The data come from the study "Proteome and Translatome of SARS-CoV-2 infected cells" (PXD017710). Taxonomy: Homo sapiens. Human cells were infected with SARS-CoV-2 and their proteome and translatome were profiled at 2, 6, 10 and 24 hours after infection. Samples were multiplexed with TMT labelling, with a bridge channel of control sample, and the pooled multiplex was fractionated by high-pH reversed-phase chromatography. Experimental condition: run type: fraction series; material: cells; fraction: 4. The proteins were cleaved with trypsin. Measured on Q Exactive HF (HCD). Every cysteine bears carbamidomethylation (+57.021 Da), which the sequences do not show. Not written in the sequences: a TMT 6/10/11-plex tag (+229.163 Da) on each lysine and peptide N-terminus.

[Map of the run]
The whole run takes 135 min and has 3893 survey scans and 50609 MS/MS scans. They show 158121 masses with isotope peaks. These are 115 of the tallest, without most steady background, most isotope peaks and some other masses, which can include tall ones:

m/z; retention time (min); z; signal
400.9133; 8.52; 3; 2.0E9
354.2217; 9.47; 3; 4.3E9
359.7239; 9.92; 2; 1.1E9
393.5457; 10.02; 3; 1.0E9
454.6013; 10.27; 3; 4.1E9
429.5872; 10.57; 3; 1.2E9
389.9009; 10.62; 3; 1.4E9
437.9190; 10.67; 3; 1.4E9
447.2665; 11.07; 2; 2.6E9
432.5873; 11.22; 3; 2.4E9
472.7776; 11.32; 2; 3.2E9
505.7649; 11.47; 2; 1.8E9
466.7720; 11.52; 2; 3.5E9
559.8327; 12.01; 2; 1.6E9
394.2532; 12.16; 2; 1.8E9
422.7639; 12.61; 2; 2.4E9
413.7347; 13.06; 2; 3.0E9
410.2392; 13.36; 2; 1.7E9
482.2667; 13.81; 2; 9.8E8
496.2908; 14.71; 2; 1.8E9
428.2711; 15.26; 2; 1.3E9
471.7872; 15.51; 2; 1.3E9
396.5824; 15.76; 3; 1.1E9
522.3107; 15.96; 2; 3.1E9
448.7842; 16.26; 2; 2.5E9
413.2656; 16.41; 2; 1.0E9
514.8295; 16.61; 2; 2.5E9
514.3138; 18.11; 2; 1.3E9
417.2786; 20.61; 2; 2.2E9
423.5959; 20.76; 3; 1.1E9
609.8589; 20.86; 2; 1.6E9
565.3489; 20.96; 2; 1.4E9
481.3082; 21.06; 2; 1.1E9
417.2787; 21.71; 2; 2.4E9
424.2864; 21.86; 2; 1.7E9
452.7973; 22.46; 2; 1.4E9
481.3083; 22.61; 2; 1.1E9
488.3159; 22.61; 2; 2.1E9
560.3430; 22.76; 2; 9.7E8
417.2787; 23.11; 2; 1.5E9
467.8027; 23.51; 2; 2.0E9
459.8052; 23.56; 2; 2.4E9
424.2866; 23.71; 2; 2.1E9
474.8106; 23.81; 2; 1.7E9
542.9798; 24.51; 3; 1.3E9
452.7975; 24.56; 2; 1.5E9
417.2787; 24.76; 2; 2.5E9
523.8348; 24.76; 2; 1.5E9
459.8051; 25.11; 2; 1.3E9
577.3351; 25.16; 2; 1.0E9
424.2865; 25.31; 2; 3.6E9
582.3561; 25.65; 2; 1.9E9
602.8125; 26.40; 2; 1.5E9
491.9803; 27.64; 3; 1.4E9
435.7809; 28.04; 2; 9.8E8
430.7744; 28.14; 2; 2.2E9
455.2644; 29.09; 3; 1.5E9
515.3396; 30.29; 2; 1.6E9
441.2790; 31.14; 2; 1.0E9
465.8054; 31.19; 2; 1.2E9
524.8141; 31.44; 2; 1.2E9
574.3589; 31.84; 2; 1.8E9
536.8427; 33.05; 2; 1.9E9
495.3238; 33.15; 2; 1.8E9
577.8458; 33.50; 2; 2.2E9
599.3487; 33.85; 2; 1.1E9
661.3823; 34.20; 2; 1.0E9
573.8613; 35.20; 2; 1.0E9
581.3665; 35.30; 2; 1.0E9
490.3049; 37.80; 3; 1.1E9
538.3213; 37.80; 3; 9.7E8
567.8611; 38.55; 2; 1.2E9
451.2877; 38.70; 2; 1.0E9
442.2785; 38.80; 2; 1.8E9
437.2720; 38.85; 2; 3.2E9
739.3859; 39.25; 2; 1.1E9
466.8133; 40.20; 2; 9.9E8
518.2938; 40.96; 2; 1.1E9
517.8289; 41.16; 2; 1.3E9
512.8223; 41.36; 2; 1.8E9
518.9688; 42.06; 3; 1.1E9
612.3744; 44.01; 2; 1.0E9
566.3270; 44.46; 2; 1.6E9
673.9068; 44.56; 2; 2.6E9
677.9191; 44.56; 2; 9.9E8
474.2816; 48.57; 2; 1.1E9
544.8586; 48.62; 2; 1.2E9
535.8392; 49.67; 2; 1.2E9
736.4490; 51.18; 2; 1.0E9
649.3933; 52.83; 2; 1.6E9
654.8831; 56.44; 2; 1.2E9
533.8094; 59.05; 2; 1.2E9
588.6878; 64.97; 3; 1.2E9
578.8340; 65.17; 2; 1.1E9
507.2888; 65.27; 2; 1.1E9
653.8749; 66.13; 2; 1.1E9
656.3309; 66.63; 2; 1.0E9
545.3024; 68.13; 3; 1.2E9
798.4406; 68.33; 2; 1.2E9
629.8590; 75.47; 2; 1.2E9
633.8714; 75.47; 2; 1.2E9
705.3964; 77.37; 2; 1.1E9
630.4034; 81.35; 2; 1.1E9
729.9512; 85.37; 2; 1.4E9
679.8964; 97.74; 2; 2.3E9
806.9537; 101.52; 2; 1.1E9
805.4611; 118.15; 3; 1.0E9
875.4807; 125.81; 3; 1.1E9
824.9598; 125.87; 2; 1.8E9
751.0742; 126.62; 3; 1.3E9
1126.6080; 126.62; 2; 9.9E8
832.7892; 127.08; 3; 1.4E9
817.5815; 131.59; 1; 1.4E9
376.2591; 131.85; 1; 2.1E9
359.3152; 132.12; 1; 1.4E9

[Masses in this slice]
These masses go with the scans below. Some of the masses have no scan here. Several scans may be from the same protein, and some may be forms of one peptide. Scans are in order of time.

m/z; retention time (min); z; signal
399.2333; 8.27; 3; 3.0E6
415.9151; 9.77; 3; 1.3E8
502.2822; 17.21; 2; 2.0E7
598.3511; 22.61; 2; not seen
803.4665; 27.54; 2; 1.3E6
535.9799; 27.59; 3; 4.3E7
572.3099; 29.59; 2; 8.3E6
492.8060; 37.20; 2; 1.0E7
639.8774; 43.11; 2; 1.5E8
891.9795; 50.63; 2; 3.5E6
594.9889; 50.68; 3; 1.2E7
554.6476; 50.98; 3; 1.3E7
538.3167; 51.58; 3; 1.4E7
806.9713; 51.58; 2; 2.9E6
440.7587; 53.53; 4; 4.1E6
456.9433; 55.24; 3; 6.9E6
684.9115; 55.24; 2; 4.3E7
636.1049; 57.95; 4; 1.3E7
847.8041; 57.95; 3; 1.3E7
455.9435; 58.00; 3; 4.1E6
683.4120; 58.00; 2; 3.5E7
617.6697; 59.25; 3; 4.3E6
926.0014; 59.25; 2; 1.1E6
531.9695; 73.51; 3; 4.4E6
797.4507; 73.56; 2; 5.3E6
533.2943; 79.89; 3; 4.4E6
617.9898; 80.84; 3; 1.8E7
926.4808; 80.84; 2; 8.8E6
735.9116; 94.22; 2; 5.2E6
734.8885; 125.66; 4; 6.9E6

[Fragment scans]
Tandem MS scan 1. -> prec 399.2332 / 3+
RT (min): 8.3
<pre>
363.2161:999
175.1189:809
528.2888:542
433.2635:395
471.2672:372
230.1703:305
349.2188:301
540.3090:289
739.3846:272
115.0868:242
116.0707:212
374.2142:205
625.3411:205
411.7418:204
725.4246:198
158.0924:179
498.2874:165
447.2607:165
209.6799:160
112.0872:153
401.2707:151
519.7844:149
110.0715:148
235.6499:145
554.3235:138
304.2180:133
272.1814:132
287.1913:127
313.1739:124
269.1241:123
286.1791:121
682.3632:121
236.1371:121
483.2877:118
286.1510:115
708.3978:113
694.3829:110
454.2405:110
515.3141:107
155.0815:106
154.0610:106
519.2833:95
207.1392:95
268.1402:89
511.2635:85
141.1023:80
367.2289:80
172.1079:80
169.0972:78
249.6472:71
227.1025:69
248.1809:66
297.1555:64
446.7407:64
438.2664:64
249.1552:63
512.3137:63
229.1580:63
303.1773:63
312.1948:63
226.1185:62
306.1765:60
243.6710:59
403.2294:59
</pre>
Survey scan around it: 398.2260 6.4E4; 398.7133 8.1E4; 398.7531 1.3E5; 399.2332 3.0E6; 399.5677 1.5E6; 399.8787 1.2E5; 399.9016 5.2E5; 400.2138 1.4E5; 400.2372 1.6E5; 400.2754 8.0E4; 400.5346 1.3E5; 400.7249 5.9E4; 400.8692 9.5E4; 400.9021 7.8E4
Rank 1: GR(me)GGPGPAQR 0.90
What each peak is:
363.2161 b6++
175.1189 y1
528.2888 y5
471.2672 y4
230.1703 intact tag
739.3846 y8
374.2142 y3
625.3411 y6
411.7418 b7++
725.4246 b6
158.0924 y1-NH3
447.2607 b8++
112.0872 immonium R-NH3
554.3235 b4-NH3
287.1913 b1
313.1739 y6++
269.1241 int. GGPG
286.1791 b4++
682.3632 y7
236.1371 y4++
286.1510 y2-NH3
708.3978 b6-NH3
454.2405 y4-NH3
155.0815 int. GP
511.2635 y5-NH3
141.1023 int. PA-CO
169.0972 int. PA
297.1555 int. PAQ
446.7407 y9-NH3++
249.1552 b3-NH3++
229.1580 b2++
303.1773 y2
226.1185 int. GPA
403.2294 b7-NH3++

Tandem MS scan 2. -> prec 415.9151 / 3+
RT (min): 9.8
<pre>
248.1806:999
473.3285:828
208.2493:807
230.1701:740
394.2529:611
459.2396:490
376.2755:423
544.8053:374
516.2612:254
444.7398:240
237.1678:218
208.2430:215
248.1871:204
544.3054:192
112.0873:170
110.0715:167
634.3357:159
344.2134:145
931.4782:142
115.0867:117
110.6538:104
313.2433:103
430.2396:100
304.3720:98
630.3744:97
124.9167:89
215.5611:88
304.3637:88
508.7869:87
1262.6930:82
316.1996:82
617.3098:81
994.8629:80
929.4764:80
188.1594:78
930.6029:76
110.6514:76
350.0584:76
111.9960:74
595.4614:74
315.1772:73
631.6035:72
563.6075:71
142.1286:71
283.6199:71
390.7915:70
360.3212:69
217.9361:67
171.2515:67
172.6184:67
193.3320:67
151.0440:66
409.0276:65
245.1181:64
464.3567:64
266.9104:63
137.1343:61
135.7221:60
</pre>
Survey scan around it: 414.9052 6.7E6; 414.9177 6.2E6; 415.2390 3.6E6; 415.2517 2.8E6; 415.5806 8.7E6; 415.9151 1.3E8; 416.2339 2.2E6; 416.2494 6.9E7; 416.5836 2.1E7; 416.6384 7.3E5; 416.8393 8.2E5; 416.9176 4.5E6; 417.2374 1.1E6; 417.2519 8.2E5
Rank 1: NDGTRPK 0.90
What each peak is:
473.3285 y2
230.1701 intact tag
394.2529 y5++
459.2396 b2
376.2755 y1
516.2612 b3
237.1678 y2++
112.0873 immonium R-NH3
344.2134 b1
617.3098 b4
315.1772 int. GTR

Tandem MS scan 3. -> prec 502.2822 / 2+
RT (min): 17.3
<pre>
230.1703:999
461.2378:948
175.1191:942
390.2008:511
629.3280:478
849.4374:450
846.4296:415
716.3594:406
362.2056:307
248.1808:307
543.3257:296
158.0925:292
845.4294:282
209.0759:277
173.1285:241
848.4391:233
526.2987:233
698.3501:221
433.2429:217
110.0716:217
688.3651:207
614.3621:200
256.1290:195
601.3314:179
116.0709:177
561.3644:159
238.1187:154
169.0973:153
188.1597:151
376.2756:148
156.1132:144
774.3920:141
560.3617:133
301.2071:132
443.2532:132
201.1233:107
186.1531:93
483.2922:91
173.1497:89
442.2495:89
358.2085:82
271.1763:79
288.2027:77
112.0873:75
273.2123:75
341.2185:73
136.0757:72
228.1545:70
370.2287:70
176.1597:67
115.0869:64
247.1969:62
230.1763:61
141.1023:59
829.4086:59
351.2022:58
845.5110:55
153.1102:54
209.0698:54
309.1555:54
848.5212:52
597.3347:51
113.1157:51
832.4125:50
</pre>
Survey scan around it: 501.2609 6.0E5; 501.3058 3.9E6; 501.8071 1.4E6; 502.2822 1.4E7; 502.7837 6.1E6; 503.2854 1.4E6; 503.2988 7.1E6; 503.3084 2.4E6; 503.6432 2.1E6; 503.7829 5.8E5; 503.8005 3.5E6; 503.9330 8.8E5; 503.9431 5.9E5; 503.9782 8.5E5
Rank 1: CAPASIR 0.95
What each peak is:
230.1703 intact tag
461.2378 b2
175.1191 y1
390.2008 b1
629.3280 b4
716.3594 b5
362.2056 a1
543.3257 y5
158.0925 y1-NH3
173.1285 int. SI-CO
526.2987 y5-NH3
698.3501 b5-H2O
433.2429 a2
688.3651 a5
614.3621 y6
256.1290 int. PAS
601.3314 a4
238.1187 int. PAS-H2O
169.0973 int. AP
201.1233 int. SI
358.2085 y3-NH3
271.1763 y2-NH3
288.2027 y2
112.0873 immonium R-NH3
141.1023 int. AP-CO
597.3347 y6-NH3

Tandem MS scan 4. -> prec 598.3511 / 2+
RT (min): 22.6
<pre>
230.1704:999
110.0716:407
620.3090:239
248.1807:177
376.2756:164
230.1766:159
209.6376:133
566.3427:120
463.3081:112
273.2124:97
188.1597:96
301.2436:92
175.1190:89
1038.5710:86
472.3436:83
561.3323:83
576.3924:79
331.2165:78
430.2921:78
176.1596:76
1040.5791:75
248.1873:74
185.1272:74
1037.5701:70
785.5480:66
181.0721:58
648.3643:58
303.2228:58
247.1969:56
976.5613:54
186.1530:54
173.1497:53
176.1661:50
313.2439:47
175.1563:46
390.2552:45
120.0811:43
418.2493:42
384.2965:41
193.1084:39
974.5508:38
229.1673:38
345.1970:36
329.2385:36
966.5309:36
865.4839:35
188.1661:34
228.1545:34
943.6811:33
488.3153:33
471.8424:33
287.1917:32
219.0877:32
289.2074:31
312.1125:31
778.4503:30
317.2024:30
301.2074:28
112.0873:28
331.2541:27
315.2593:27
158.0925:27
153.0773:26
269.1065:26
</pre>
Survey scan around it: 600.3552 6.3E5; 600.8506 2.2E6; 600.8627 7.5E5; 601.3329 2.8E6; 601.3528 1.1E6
Rank 1: TSSDLSK 0.90
What each peak is:
230.1704 intact tag
620.3090 b4
376.2756 y1
463.3081 y2
576.3924 y3
331.2165 b1
303.2228 a1
390.2552 a2
418.2493 b2
865.4839 y6
778.4503 y5

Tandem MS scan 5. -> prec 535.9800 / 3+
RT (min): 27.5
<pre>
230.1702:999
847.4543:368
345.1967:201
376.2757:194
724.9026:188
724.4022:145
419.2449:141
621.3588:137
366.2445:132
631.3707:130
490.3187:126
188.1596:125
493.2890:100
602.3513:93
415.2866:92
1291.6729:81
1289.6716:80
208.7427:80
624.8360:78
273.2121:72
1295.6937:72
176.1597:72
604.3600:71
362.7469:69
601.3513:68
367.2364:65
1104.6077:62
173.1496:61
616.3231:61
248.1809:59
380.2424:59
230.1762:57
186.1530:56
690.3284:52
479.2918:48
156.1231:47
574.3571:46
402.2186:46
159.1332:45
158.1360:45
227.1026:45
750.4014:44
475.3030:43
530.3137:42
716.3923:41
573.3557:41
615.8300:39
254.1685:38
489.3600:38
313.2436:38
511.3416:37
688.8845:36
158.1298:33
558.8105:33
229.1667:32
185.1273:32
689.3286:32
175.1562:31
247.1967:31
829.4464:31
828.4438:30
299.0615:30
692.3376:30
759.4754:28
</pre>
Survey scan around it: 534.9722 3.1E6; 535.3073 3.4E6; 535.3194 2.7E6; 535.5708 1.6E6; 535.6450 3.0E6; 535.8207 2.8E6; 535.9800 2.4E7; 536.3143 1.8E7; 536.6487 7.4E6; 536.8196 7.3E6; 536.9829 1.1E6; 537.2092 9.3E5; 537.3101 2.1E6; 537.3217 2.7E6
Rank 1: DGKPEMNK 0.99
What each peak is:
230.1702 intact tag
847.4543 y5
345.1967 b1
376.2757 y1
621.3588 y3
631.3707 y7++
490.3187 y2
493.2890 b5++
380.2424 b3++
402.2186 b2
750.4014 y4
615.8300 b7++
558.8105 b6++
829.4464 y5-H2O
759.4754 b3

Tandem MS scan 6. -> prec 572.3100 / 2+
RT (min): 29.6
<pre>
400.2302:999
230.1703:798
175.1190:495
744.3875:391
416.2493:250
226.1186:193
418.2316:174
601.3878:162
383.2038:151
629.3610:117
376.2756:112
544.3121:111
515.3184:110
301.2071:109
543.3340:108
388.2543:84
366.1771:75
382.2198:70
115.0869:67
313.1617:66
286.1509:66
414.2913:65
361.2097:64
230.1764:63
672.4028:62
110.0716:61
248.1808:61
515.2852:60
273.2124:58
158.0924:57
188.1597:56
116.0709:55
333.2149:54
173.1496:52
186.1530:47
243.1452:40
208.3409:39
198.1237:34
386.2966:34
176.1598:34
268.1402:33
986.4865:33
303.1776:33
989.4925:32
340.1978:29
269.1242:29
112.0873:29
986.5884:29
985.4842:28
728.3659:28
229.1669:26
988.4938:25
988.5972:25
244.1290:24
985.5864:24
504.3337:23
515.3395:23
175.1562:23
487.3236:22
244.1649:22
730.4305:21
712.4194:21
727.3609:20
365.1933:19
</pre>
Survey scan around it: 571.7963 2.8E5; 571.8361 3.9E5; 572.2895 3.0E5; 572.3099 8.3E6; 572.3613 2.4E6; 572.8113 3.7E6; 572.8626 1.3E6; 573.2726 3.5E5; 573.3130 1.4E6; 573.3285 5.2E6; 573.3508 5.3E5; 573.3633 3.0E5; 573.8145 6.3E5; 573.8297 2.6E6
Rank 1: WVNDPQR 0.99
What each peak is:
400.2302 y3
230.1703 intact tag
175.1190 y1
744.3875 b4
416.2493 b1
226.1186 int. PQ
383.2038 y3-NH3
629.3610 b3
515.3184 b2
388.2543 a1
382.2198 y3-H2O
286.1509 y2-NH3
158.0924 y1-NH3
198.1237 int. PQ-CO
303.1776 y2
112.0873 immonium R-NH3
728.3659 y6
487.3236 a2
727.3609 b4-NH3

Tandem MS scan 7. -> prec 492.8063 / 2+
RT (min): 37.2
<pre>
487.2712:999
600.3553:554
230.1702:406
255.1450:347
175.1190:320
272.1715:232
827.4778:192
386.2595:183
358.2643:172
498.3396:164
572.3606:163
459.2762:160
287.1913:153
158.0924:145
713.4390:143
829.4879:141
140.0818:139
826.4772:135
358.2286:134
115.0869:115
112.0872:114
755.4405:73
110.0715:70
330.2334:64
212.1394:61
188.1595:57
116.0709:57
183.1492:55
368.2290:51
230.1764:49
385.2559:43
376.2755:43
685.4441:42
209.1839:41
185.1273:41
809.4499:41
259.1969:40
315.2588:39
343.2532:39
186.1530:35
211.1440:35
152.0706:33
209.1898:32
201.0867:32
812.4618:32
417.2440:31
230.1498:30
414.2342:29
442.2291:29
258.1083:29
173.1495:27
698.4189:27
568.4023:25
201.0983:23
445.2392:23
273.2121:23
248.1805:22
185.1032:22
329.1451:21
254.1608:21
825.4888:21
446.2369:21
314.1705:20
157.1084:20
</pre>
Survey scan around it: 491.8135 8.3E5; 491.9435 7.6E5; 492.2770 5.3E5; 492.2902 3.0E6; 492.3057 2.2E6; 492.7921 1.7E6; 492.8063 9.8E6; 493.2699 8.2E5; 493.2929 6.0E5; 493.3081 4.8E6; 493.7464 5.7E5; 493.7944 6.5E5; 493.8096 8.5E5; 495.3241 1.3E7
Rank 1: GAEILPR 0.99
What each peak is:
487.2712 b3
600.3553 b4
230.1702 intact tag
255.1450 y2-NH3
175.1190 y1
272.1715 y2
498.3396 y4
572.3606 a4
459.2762 a3
287.1913 b1
158.0924 y1-NH3
713.4390 b5
358.2286 b2
112.0872 immonium R-NH3
330.2334 a2
183.1492 int. LP-CO
368.2290 y3-NH3
385.2559 y3
685.4441 a5
259.1969 a1
211.1440 int. LP
201.0867 int. AE
698.4189 y6
254.1608 y2-H2O
314.1705 int. AEI
157.1084 y1-H2O

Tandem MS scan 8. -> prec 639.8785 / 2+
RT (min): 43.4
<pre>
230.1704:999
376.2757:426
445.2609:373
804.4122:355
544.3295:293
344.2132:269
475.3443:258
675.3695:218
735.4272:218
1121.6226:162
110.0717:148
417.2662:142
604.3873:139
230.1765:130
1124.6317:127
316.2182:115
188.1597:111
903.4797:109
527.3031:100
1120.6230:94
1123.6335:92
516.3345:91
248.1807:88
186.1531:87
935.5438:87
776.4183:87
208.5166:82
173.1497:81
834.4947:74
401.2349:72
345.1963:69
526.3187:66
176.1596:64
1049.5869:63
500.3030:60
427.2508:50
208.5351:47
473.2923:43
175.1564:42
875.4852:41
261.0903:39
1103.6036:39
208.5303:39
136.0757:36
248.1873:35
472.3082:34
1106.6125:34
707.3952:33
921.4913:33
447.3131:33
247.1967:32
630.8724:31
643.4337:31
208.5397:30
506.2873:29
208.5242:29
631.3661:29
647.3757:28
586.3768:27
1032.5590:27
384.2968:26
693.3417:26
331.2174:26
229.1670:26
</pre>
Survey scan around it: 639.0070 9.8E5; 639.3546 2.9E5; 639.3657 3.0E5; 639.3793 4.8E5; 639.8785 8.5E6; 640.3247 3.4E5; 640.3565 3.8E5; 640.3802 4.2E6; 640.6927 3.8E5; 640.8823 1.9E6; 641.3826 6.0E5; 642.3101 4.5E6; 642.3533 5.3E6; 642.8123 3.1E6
Rank 1: NTVMEVK 0.99
What each peak is:
230.1704 intact tag
376.2757 y1
445.2609 b2
804.4122 b5
544.3295 b3
344.2132 b1
475.3443 y2
675.3695 b4
735.4272 y4
417.2662 a2
604.3873 y3
316.2182 a1
903.4797 b6
527.3031 b3-NH3
516.3345 a3
935.5438 y6
776.4183 a5
834.4947 y5
526.3187 b3-H2O
427.2508 b2-H2O
875.4852 a6
261.0903 int. ME
630.8724 precursor-H2O++
631.3661 precursor-NH3++
647.3757 a4
586.3768 y3-H2O

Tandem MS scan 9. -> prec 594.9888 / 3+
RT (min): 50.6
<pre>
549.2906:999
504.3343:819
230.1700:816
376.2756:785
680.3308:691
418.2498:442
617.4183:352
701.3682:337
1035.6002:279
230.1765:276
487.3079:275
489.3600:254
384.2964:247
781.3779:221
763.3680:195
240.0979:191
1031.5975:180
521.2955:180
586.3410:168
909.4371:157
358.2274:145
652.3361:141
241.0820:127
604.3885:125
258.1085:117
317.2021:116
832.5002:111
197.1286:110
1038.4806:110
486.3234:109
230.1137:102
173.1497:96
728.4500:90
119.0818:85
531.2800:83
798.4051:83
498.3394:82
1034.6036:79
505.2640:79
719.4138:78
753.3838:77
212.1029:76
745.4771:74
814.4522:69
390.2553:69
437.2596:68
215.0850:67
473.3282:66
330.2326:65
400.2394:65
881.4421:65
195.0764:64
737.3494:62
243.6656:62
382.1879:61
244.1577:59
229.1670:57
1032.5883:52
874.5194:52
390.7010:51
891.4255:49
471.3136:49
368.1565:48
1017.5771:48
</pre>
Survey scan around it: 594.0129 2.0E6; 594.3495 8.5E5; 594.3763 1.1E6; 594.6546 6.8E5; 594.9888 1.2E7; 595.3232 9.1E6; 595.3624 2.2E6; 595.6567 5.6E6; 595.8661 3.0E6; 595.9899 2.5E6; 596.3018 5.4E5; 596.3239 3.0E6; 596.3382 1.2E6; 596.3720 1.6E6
Rank 1: STMMTQEQIQK 0.99
What each peak is:
549.2906 b3
504.3343 y2
230.1700 intact tag
376.2756 y1
680.3308 b4
418.2498 b2
617.4183 y3
487.3079 y2-NH3
781.3779 b5
763.3680 b5-H2O
240.0979 int. QE-H2O
521.2955 a3
909.4371 b6
652.3361 a4
258.1085 int. QE
317.2021 b1
1038.4806 b7
486.3234 y2-H2O
230.1137 int. TQ
728.4500 y4-NH3
531.2800 b3-H2O
753.3838 a5
212.1029 int. TQ-H2O
745.4771 y4
390.2553 a2
400.2394 b2-H2O
881.4421 a6
244.1577 y2-NH3++
874.5194 y5
891.4255 b6-H2O

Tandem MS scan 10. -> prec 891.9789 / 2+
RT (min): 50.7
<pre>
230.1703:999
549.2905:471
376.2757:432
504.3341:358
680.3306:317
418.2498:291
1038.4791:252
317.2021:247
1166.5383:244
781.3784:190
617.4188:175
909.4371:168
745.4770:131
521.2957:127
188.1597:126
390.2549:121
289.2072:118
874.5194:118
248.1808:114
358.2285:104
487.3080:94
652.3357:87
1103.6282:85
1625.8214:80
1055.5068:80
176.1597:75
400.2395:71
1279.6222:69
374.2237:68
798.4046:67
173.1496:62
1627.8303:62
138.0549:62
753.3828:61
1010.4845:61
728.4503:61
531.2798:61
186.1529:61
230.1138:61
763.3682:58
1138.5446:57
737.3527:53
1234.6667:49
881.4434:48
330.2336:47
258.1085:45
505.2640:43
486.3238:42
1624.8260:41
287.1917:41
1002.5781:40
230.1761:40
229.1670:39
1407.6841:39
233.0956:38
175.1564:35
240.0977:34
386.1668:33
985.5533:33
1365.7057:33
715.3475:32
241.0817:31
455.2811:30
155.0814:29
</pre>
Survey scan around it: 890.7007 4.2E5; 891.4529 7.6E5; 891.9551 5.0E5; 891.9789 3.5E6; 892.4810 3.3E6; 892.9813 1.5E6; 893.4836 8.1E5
Same neutral mass as scan 9, in a different charge state and at about the same time. Recurring here: scan 9's b5, b6, b7, y1, y2, y3, y4 and y5.
Rank 1: STMMTQEQIQK 0.99
What each peak is:
230.1703 intact tag
549.2905 b3
376.2757 y1
504.3341 y2
680.3306 b4
418.2498 b2
1038.4791 b7
317.2021 b1
1166.5383 b8
781.3784 b5
617.4188 y3
909.4371 b6
745.4770 y4
521.2957 a3
390.2549 a2
289.2072 a1
874.5194 y5
487.3080 y2-NH3
652.3357 a4
1103.6282 y7
400.2395 b2-H2O
1279.6222 b9
753.3828 a5
1010.4845 a7
728.4503 y4-NH3
531.2798 b3-H2O
230.1138 int. TQ
763.3682 b5-H2O
1138.5446 a8
1234.6667 y8
881.4434 a6
258.1085 int. QE
486.3238 y2-H2O
1002.5781 y6
1407.6841 b10
233.0956 int. TM
240.0977 int. QE-H2O
386.1668 int. QEQ
985.5533 y6-NH3
1365.7057 y9

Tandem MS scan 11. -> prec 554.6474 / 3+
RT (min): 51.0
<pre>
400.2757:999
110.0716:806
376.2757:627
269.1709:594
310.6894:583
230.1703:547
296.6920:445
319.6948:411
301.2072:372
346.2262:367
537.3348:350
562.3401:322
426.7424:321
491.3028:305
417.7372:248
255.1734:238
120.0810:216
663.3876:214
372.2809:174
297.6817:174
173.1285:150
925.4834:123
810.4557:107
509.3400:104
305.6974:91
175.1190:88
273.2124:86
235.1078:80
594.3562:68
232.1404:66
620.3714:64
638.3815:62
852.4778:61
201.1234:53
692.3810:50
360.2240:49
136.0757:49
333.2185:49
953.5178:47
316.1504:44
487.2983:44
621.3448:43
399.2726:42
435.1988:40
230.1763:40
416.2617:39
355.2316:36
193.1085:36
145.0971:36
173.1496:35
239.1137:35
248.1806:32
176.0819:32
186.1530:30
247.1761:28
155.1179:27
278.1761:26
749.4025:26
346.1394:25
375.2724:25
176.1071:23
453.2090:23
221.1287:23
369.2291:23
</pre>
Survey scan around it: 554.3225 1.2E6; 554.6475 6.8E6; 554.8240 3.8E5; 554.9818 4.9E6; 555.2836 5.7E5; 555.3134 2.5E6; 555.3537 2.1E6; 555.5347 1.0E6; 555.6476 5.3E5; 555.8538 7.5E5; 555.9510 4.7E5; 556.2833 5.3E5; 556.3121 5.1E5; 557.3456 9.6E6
Rank 1: AVHTVDFTADK 0.99
What each peak is:
400.2757 b2
110.0716 immonium H
376.2757 y1
269.1709 b3++
310.6894 b4-H2O++
230.1703 intact tag
319.6948 b4++
301.2072 b1
537.3348 b3
562.3401 y3
426.7424 b6++
491.3028 y2
417.7372 b6-H2O++
120.0810 immonium F
663.3876 y4
372.2809 a2
173.1285 int. TV-CO
925.4834 y6
810.4557 y5
509.3400 a3
273.2124 a1
620.3714 b4-H2O
638.3815 b4
852.4778 b6
201.1234 int. TV
360.2240 b5-H2O++
316.1504 int. TVD
239.1137 int. HT
453.2090 int. HTVD
369.2291 b5++

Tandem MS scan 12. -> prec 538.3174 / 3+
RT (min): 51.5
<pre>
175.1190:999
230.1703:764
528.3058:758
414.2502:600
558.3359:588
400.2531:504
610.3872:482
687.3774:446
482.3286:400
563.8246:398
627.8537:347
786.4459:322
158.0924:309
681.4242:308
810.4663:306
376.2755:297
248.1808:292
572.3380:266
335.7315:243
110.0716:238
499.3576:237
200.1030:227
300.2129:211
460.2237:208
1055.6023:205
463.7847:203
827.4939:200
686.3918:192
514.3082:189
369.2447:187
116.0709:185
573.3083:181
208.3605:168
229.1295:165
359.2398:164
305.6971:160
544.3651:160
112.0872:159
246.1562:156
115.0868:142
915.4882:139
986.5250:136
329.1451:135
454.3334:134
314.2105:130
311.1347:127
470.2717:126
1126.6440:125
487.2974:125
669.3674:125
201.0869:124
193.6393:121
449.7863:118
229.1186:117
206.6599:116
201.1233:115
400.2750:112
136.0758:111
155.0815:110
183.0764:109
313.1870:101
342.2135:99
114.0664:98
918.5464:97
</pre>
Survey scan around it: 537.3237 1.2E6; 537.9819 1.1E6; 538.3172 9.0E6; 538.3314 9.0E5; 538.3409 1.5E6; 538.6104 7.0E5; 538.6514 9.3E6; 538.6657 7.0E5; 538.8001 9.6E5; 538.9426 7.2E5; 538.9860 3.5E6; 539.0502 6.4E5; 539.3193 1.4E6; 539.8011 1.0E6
Rank 1: RIQAEVEAQLAR 0.99
What each peak is:
175.1190 y1
230.1703 intact tag
528.3058 b7++
414.2502 b5++
558.3359 y5
610.3872 b3-NH3
687.3774 y6
482.3286 b2-NH3
563.8246 b8++
627.8537 b9++
786.4459 y7
158.0924 y1-NH3
681.4242 b4-NH3
810.4663 b5-NH3
499.3576 b2
200.1030 int. QA
1055.6023 b7
463.7847 b6++
827.4939 b5
229.1295 y2-NH3
359.2398 y3
305.6971 b3-NH3++
112.0872 immonium R-NH3
246.1562 y2
915.4882 y8
986.5250 y9
329.1451 int. QAE
314.2105 b3++
311.1347 int. QAE-H2O
470.2717 y4-NH3
1126.6440 b8
487.2974 y4
669.3674 y6-H2O
201.0869 int. AE
193.6393 b1++
229.1186 int. EV
201.1233 int. EV-CO
183.0764 int. AE-H2O
313.1870 int. IQA
342.2135 y3-NH3

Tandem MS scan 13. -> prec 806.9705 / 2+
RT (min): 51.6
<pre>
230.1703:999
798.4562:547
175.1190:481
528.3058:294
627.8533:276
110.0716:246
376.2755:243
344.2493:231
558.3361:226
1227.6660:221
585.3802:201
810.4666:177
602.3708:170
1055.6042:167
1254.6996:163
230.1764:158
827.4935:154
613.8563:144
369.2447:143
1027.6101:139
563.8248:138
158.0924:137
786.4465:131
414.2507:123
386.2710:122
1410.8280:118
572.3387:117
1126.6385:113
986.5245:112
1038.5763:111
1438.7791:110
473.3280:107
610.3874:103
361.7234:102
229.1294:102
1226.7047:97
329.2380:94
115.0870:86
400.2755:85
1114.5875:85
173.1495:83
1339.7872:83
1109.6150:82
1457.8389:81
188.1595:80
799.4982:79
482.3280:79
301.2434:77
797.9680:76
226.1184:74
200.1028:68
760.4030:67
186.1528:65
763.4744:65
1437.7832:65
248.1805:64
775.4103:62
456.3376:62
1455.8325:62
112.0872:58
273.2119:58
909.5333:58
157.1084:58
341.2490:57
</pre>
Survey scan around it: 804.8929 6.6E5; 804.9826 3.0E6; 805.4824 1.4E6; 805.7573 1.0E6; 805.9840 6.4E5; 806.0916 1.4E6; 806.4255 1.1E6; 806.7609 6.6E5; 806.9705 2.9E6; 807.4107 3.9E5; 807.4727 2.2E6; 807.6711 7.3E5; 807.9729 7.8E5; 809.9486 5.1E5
The same neutral mass as scan 12, at another charge and at about the same time. Shared peaks include that scan's b7++, b8, b8++, b9++, y1, y5, y7 and y9.
Rank 1: RIQAEVEAQLAR 0.99
What each peak is:
230.1703 intact tag
798.4562 precursor-NH3++
175.1190 y1
528.3058 b7++
627.8533 b9++
558.3361 y5
1227.6660 y11
810.4666 b5-NH3
1055.6042 b7
1254.6996 b9
827.4935 b5
1027.6101 a7
563.8248 b8++
158.0924 y1-NH3
786.4465 y7
386.2710 b1
1126.6385 b8
986.5245 y9
1038.5763 b7-NH3
610.3874 b3-NH3
229.1294 y2-NH3
1226.7047 a9
1114.5875 y10
1109.6150 b8-NH3
799.4982 a5
482.3280 b2-NH3
797.9680 precursor-H2O++
200.1028 int. QA
112.0872 immonium R-NH3
909.5333 b6-NH3
157.1084 y1-H2O

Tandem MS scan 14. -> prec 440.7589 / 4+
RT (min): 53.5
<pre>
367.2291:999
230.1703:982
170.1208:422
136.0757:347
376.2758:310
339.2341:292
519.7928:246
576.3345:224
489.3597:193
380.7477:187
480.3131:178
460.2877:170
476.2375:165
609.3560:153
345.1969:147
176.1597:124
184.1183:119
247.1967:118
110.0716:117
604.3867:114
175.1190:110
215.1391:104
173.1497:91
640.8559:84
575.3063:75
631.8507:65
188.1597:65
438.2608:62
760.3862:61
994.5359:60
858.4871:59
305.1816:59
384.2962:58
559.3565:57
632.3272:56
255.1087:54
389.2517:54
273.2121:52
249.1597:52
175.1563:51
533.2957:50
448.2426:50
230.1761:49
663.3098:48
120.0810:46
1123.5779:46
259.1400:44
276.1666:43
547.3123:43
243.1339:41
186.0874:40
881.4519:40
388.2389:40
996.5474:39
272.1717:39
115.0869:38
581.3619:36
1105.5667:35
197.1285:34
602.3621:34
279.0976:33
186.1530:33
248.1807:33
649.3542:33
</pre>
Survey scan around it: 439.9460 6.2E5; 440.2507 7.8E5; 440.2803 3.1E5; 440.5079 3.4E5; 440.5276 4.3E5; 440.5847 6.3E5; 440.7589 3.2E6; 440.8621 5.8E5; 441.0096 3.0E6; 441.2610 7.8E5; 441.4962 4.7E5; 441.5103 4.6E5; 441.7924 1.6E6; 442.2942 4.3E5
Rank 1: HLELYDRDLK 0.99
What each peak is:
367.2291 b1
230.1703 intact tag
136.0757 immonium Y
376.2758 y1
339.2341 a1
519.7928 y6++
576.3345 y7++
489.3597 y2
380.7477 y4++
480.3131 b2
609.3560 b3
184.1183 b1++
110.0716 immonium H
604.3867 y3
215.1391 int. LE-CO
640.8559 y8++
631.8507 y8-H2O++
438.2608 y5++
858.4871 y5-NH3
305.1816 b3++
243.1339 int. LE
581.3619 a3
279.0976 int. YD
Probably co-isolated: DMVGQVAITR (3+, m/z 440.25): y1 175.1190, y2 276.1666, y3 389.2517, y4 460.2877, b2 476.2375, y5 559.3565, b3 575.3063, b4 632.3272, b5 760.3862

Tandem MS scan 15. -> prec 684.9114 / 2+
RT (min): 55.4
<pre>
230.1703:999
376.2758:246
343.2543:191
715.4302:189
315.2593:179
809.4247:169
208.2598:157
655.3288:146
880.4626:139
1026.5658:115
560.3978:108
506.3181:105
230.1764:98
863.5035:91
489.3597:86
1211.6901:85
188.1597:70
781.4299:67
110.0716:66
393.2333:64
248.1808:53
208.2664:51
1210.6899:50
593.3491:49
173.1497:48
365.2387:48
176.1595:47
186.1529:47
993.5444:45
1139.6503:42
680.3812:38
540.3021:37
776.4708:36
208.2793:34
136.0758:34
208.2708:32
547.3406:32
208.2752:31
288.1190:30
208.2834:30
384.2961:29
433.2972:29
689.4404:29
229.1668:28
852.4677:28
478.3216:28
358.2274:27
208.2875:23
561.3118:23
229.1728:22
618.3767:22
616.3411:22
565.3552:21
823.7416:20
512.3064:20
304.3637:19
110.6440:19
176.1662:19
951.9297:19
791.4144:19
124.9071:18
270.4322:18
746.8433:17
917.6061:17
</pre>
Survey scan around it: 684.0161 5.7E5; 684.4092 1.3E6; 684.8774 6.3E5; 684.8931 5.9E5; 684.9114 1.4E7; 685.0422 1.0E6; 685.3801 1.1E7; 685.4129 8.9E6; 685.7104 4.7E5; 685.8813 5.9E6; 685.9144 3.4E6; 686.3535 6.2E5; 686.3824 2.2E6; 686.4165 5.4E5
Rank 1: IYSSEAIK 0.99
What each peak is:
230.1703 intact tag
376.2758 y1
343.2543 b1
315.2593 a1
809.4247 b5
880.4626 b6
1026.5658 y7
560.3978 y3
506.3181 b2
863.5035 y6
489.3597 y2
781.4299 a5
593.3491 b3
993.5444 b7
680.3812 b4
776.4708 y5
136.0758 immonium Y
288.1190 int. SEA
689.4404 y4
852.4677 a6
478.3216 a2
565.3552 a3
791.4144 b5-H2O
Probably co-isolated: YFDPANGK (2+, m/z 685.38): y2 433.2972, b2 540.3021, y3 547.3406, y4 618.3767, b3 655.3288, y5 715.4302

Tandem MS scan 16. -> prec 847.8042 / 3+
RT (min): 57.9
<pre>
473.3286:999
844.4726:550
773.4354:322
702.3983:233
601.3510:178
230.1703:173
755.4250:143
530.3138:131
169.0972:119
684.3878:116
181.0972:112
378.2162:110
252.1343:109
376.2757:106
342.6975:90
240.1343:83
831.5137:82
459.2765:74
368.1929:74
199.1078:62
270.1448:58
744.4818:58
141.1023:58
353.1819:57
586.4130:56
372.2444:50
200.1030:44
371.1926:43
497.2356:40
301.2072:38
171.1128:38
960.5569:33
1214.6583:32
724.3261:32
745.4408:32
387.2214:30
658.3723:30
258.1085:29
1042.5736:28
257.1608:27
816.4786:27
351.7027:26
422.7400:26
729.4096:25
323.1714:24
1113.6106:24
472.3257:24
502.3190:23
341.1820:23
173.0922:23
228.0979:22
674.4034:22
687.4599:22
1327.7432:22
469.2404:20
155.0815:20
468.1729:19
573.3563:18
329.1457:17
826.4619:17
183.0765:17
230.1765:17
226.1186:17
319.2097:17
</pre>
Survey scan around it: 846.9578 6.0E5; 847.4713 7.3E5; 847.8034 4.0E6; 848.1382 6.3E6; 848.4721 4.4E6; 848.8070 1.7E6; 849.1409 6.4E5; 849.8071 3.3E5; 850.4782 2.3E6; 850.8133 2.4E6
Rank 1: AASAATAAPTATPAAQESGTIPK 0.99
What each peak is:
473.3286 y2
844.4726 b8
773.4354 b7
702.3983 b6
601.3510 b5
230.1703 intact tag
755.4250 b7-H2O
530.3138 b4
169.0972 int. AP
684.3878 b6-H2O
181.0972 int. PT-H2O
252.1343 int. APT-H2O
376.2757 y1
240.1343 int. AAP
831.5137 y6
459.2765 b3
368.1929 int. PAAQ
199.1078 int. PT
270.1448 int. APT
744.4818 y5
141.1023 int. AP-CO
586.4130 y3
372.2444 b2
200.1030 int. AQ
371.1926 int. PTAT
497.2356 int. PAAQE
301.2072 b1
171.1128 int. PT-CO
960.5569 y7
1214.6583 b12
745.4408 a7
258.1085 int. QE
1042.5736 b10
816.4786 a8
1113.6106 b11
502.3190 a4
341.1820 int. TAAP
173.0922 int. AT
674.4034 a6
687.4599 y4
1327.7432 y11
155.0815 int. AT-H2O
573.3563 a5
329.1457 int. AQE
826.4619 b8-H2O

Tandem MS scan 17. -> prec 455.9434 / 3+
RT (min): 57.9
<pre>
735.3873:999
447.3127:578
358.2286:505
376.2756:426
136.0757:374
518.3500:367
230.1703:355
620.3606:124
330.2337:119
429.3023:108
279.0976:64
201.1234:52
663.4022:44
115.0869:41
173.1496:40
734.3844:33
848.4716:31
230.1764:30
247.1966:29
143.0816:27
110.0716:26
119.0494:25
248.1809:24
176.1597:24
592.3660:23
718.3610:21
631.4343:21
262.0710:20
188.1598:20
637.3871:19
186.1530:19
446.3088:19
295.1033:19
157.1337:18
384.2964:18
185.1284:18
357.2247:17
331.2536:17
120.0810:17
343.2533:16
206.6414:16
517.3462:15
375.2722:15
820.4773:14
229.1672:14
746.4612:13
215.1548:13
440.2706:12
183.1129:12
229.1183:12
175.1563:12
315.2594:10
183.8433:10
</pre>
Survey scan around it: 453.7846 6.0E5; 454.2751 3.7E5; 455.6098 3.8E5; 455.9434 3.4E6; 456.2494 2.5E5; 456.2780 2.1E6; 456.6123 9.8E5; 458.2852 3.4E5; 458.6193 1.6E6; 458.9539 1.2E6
Rank 1: QVYDIAAK 0.99
What each peak is:
735.3873 b4
447.3127 y2
358.2286 b1
376.2756 y1
136.0757 immonium Y
518.3500 y3
230.1703 intact tag
620.3606 b3
330.2337 a1
429.3023 a2
279.0976 int. YD
201.1234 int. DI-CO
115.0869 int. AA-CO
848.4716 b5
143.0816 int. AA
592.3660 a3
718.3610 b4-NH3
631.4343 y4
157.1337 int. IA-CO
185.1284 int. IA
820.4773 a5
746.4612 y5
440.2706 b2-NH3
229.1183 int. DI

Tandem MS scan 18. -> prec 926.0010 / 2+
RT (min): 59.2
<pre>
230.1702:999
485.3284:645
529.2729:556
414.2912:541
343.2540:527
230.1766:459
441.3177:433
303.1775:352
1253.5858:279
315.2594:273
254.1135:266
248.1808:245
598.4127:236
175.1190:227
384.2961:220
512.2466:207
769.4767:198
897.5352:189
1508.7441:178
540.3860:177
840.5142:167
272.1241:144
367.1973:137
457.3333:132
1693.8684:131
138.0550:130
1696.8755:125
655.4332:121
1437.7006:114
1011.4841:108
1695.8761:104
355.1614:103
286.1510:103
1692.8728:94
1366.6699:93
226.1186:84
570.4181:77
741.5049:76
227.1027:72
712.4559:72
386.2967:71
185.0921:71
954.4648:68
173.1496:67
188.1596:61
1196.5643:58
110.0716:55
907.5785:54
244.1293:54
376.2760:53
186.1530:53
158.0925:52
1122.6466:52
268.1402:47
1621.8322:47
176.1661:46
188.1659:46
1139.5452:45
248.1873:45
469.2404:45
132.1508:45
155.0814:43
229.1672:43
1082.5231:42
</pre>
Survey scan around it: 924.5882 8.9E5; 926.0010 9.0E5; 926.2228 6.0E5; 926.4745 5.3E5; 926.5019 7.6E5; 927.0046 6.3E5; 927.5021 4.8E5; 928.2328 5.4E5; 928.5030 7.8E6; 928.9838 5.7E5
Rank 1: LAALGGGAGPGAAEPEQR 0.99
What each peak is:
230.1702 intact tag
485.3284 b3
529.2729 y4
414.2912 b2
343.2540 b1
303.1775 y2
1253.5858 y14
315.2594 a1
254.1135 int. AAE-H2O
598.4127 b4
175.1190 y1
512.2466 y4-NH3
769.4767 b7
897.5352 b9
1508.7441 y17
840.5142 b8
272.1241 int. AAE
457.3333 a3
655.4332 b5
1437.7006 y16
1011.4841 y10
355.1614 int. PEQ
286.1510 y2-NH3
1366.6699 y15
226.1186 int. AGP
570.4181 a4
227.1027 int. EP
712.4559 b6
386.2967 a2
954.4648 y9
1196.5643 y13
158.0925 y1-NH3
1122.6466 b12
1139.5452 y12
155.0814 int. GP
1082.5231 y11

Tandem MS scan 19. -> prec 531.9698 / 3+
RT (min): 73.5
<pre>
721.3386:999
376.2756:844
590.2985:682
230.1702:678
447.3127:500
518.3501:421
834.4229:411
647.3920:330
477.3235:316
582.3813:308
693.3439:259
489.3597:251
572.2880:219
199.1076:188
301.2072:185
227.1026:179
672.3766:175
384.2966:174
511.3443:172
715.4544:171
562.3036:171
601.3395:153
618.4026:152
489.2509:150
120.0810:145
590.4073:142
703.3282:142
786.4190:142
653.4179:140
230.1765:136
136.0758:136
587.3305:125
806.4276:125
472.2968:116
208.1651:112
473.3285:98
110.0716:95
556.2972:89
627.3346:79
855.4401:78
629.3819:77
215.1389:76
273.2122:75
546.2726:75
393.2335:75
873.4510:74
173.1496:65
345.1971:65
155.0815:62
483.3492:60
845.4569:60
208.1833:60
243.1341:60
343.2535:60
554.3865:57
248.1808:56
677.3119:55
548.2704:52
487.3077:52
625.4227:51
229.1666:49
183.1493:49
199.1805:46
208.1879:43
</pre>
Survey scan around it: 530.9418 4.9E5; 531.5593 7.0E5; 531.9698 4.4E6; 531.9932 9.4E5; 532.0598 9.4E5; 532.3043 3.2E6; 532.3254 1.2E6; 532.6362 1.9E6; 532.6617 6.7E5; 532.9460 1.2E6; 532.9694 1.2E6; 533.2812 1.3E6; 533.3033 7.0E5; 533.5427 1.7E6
Rank 1: DGSTMLIEAAK 0.99
What each peak is:
721.3386 b5
376.2756 y1
590.2985 b4
230.1702 intact tag
447.3127 y2
518.3501 y3
834.4229 b6
647.3920 y4
693.3439 a5
572.2880 b4-H2O
562.3036 a4
489.2509 b3
703.3282 b5-H2O
806.4276 a6
629.3819 y4-H2O
215.1389 int. IE-CO
345.1971 b1
243.1341 int. IE

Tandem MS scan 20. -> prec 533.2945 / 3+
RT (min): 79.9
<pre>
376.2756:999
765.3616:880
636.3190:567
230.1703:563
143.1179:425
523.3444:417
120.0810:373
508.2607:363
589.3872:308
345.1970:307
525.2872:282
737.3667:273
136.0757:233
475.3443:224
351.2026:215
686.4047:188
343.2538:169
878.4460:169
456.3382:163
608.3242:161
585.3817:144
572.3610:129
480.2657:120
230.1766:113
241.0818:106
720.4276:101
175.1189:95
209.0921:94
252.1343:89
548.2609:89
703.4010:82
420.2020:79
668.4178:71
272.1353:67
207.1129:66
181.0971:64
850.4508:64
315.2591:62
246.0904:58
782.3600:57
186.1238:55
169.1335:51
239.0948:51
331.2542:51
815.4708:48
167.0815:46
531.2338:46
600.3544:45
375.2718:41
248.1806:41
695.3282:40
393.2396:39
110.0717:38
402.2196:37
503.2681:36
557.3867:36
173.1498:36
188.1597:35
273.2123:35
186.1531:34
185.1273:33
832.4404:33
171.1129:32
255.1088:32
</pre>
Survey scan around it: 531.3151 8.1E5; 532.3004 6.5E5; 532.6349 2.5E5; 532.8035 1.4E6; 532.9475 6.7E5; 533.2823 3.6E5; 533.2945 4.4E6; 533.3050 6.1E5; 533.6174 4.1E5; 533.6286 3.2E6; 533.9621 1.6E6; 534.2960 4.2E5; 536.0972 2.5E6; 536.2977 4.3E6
Rank 1: DYQELMNVK 0.99
What each peak is:
376.2756 y1
765.3616 b4
636.3190 b3
230.1703 intact tag
508.2607 b2
589.3872 y3
345.1970 b1
737.3667 a4
136.0757 immonium Y
475.3443 y2
878.4460 b5
608.3242 a3
572.3610 y3-NH3
480.2657 a2
720.4276 y4
703.4010 y4-NH3
850.4508 a5
246.0904 int. MN

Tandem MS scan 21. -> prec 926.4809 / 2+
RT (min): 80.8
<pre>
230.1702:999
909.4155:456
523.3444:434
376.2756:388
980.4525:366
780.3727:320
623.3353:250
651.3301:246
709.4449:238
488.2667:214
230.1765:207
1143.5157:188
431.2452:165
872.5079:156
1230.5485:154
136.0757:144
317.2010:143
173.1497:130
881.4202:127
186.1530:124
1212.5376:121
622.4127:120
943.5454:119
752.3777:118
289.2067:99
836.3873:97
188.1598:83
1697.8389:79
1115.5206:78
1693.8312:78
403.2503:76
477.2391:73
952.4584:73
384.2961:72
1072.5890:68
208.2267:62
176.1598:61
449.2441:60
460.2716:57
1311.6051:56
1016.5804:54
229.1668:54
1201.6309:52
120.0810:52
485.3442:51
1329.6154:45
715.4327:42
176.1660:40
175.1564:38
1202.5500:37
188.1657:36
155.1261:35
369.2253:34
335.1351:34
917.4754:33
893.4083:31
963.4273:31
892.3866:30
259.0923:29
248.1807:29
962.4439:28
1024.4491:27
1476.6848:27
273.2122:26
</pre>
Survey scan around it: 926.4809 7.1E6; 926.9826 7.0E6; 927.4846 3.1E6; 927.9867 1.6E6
Rank 1: SNGYEEAYSVFK 0.99
What each peak is:
230.1702 intact tag
909.4155 b6
523.3444 y2
376.2756 y1
980.4525 b7
780.3727 b5
623.3353 a4
651.3301 b4
709.4449 y4
488.2667 b3
1143.5157 b8
431.2452 b2
872.5079 y5
1230.5485 b9
136.0757 immonium Y
317.2010 b1
881.4202 a6
1212.5376 b9-H2O
622.4127 y3
943.5454 y6
752.3777 a5
289.2067 a1
1115.5206 a8
403.2503 a2
952.4584 a7
1072.5890 y7
460.2716 a3
1311.6051 b10-H2O
1201.6309 y8
120.0810 immonium F
1329.6154 b10
1202.5500 a9
335.1351 int. NGY
917.4754 precursor-H2O++
963.4273 b7-NH3
892.3866 b6-NH3
259.0923 int. EE
962.4439 b7-H2O
1476.6848 b11

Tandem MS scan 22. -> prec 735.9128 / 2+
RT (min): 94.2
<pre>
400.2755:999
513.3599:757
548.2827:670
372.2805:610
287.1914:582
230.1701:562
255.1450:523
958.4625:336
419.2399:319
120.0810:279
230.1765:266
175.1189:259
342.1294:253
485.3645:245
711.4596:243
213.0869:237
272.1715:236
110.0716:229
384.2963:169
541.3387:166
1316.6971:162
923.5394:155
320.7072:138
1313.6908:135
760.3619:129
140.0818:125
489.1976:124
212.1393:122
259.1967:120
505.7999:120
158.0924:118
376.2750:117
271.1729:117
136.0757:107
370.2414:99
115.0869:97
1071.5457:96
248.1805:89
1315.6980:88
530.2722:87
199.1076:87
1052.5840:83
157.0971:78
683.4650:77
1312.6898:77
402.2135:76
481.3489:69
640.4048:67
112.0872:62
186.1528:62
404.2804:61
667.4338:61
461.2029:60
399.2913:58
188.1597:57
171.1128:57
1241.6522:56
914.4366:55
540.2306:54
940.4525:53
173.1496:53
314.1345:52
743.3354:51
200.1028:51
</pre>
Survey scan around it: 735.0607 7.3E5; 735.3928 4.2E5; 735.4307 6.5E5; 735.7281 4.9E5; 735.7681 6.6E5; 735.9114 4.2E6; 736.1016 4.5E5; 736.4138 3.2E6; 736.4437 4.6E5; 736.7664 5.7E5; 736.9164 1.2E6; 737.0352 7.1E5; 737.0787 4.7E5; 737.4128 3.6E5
Rank 1: GLLPTPDEFPR 0.99
What each peak is:
400.2755 b2
513.3599 b3
548.2827 y4
372.2805 a2
287.1914 b1
230.1701 intact tag
255.1450 y2-NH3
958.4625 y8
419.2399 y3
120.0810 immonium F
175.1189 y1
342.1294 int. PDE
485.3645 a3
711.4596 b5
213.0869 int. PD
272.1715 y2
923.5394 b7
760.3619 y6
489.1976 int. PDEF
259.1967 a1
158.0924 y1-NH3
1071.5457 y9
530.2722 y4-H2O
199.1076 int. PT
1052.5840 b8
683.4650 a5
402.2135 y3-NH3
112.0872 immonium R-NH3
171.1128 int. PT-CO
540.2306 int. PTPDE
940.4525 y8-H2O
314.1345 int. TPD
743.3354 y6-NH3

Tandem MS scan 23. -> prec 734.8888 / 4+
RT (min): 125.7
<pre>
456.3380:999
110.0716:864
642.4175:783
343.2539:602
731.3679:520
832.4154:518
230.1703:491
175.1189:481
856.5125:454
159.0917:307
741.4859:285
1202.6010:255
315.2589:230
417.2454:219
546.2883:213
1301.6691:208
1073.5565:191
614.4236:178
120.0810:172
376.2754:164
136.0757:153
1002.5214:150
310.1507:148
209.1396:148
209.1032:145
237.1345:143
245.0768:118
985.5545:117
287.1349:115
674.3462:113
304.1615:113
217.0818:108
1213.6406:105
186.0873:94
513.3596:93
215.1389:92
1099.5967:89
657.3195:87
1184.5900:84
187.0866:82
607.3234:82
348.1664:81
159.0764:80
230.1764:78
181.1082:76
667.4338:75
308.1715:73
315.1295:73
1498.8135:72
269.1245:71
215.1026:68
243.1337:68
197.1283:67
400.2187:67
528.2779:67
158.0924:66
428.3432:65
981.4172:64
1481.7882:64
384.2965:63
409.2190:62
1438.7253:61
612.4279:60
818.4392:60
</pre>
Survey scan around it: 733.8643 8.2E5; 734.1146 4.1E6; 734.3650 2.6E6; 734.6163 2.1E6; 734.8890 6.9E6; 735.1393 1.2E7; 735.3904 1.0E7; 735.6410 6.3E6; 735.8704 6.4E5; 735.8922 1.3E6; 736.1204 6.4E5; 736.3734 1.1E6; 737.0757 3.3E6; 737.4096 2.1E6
Rank 1: ILWVDENNLTAHVEAGITGQELER 0.99
What each peak is:
456.3380 b2
110.0716 immonium H
642.4175 b3
343.2539 b1
731.3679 y6
832.4154 y7
230.1703 intact tag
175.1189 y1
856.5125 b5
159.0917 immonium W
741.4859 b4
1202.6010 y11
315.2589 a1
417.2454 y3
546.2883 y4
1301.6691 y12
1073.5565 y10
614.4236 a3
1002.5214 y9
310.1507 int. TAH
209.1396 int. HV-CO
209.1032 int. AH
237.1345 int. HV
245.0768 int. DE
985.5545 b6
287.1349 y2-NH3
674.3462 y5
304.1615 y2
217.0818 int. DE-CO
1213.6406 b8
186.0873 int. GQ
215.1389 int. LT
1099.5967 b7
657.3195 y5-NH3
1184.5900 y11-H2O
159.0764 int. TG
181.1082 int. AH-CO
308.1715 int. AHV
315.1295 int. GQE
1498.8135 b11
215.1026 int. VD
243.1337 int. EL
197.1283 int. LT-H2O
400.2187 y3-NH3
528.2779 y4-H2O
158.0924 y1-NH3
428.3432 a2
1481.7882 b11-NH3
409.2190 int. TAHV
1438.7253 y13
818.4392 b12++

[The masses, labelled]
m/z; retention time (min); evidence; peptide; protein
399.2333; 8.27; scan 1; GR(me)GGPGPAQR; WDR33
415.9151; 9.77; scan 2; NDGTRPK; MYO6
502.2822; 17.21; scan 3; CAPASIR; AGPS
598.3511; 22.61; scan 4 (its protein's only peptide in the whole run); TSSDLSK; TXNL4B (rests on one peptide)
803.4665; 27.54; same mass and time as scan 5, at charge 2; DGKPEMNK; MYO6
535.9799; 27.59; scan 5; DGKPEMNK; MYO6
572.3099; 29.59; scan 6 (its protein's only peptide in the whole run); WVNDPQR; GOLPH3L (rests on one peptide)
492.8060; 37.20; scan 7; GAEILPR; MYO6
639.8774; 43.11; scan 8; NTVMEVK; WDR33
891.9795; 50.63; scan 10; STMMTQEQIQK; MYO6
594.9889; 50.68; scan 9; STMMTQEQIQK; MYO6
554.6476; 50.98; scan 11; AVHTVDFTADK; UTP15
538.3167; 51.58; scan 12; RIQAEVEAQLAR; MYO6
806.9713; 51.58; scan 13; RIQAEVEAQLAR; MYO6
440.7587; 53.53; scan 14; HLELYDRDLK; UTP15
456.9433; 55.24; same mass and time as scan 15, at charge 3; IYSSEAIK; MYO6
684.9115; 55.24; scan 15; IYSSEAIK; MYO6
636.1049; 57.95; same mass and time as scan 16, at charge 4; AASAATAAPTATPAAQESGTIPK; AGPS
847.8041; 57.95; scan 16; AASAATAAPTATPAAQESGTIPK; AGPS
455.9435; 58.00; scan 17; QVYDIAAK; AGPS
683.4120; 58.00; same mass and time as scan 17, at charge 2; QVYDIAAK; AGPS
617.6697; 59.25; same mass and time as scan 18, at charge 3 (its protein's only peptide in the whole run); LAALGGGAGPGAAEPEQR; TPRN (rests on one peptide)
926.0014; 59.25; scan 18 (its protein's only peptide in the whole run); LAALGGGAGPGAAEPEQR; TPRN (rests on one peptide)
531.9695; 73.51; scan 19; DGSTMLIEAAK; ANKHD1 (or a close relative)
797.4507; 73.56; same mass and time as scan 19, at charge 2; DGSTMLIEAAK; ANKHD1 (or a close relative)
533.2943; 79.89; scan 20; DYQELMNVK; KRT2 (or a close relative), a contaminant
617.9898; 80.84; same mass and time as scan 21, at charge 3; SNGYEEAYSVFK; PAFAH1B1
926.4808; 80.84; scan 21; SNGYEEAYSVFK; PAFAH1B1
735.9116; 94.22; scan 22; GLLPTPDEFPR; WDR33
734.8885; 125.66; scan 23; ILWVDENNLTAHVEAGITGQELER; AGPS

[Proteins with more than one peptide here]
- Scans 1, 8 and 22: 3 peptides of pre-mRNA 3' end processing protein WDR33 (WDR33, Q9C0J8). These scans cover residues 289-295, 1162-1172 and 1261-1270 of its 1336 residues.
- Scans 2, 5, 7, 9, 10, 12, 13 and 15: 6 peptides of Unconventional myosin-VI (MYO6, Q9UM54). These scans cover residues 106-113, 862-869, 887-897, 980-991, 1046-1052 and 1250-1256 of its 1294 residues.
- Scans 3, 16, 17 and 23: 4 peptides of Alkyldihydroxyacetonephosphate synthase, peroxisomal (AGPS, O00116). These scans cover residues 63-85, 266-289, 413-419 and 483-490 of its 658 residues.
- Scans 11 and 14: 2 peptides of U3 small nucleolar RNA-associated protein 15 homolog (UTP15, Q8TED0). These scans cover residues 124-134 and 360-369 of its 518 residues.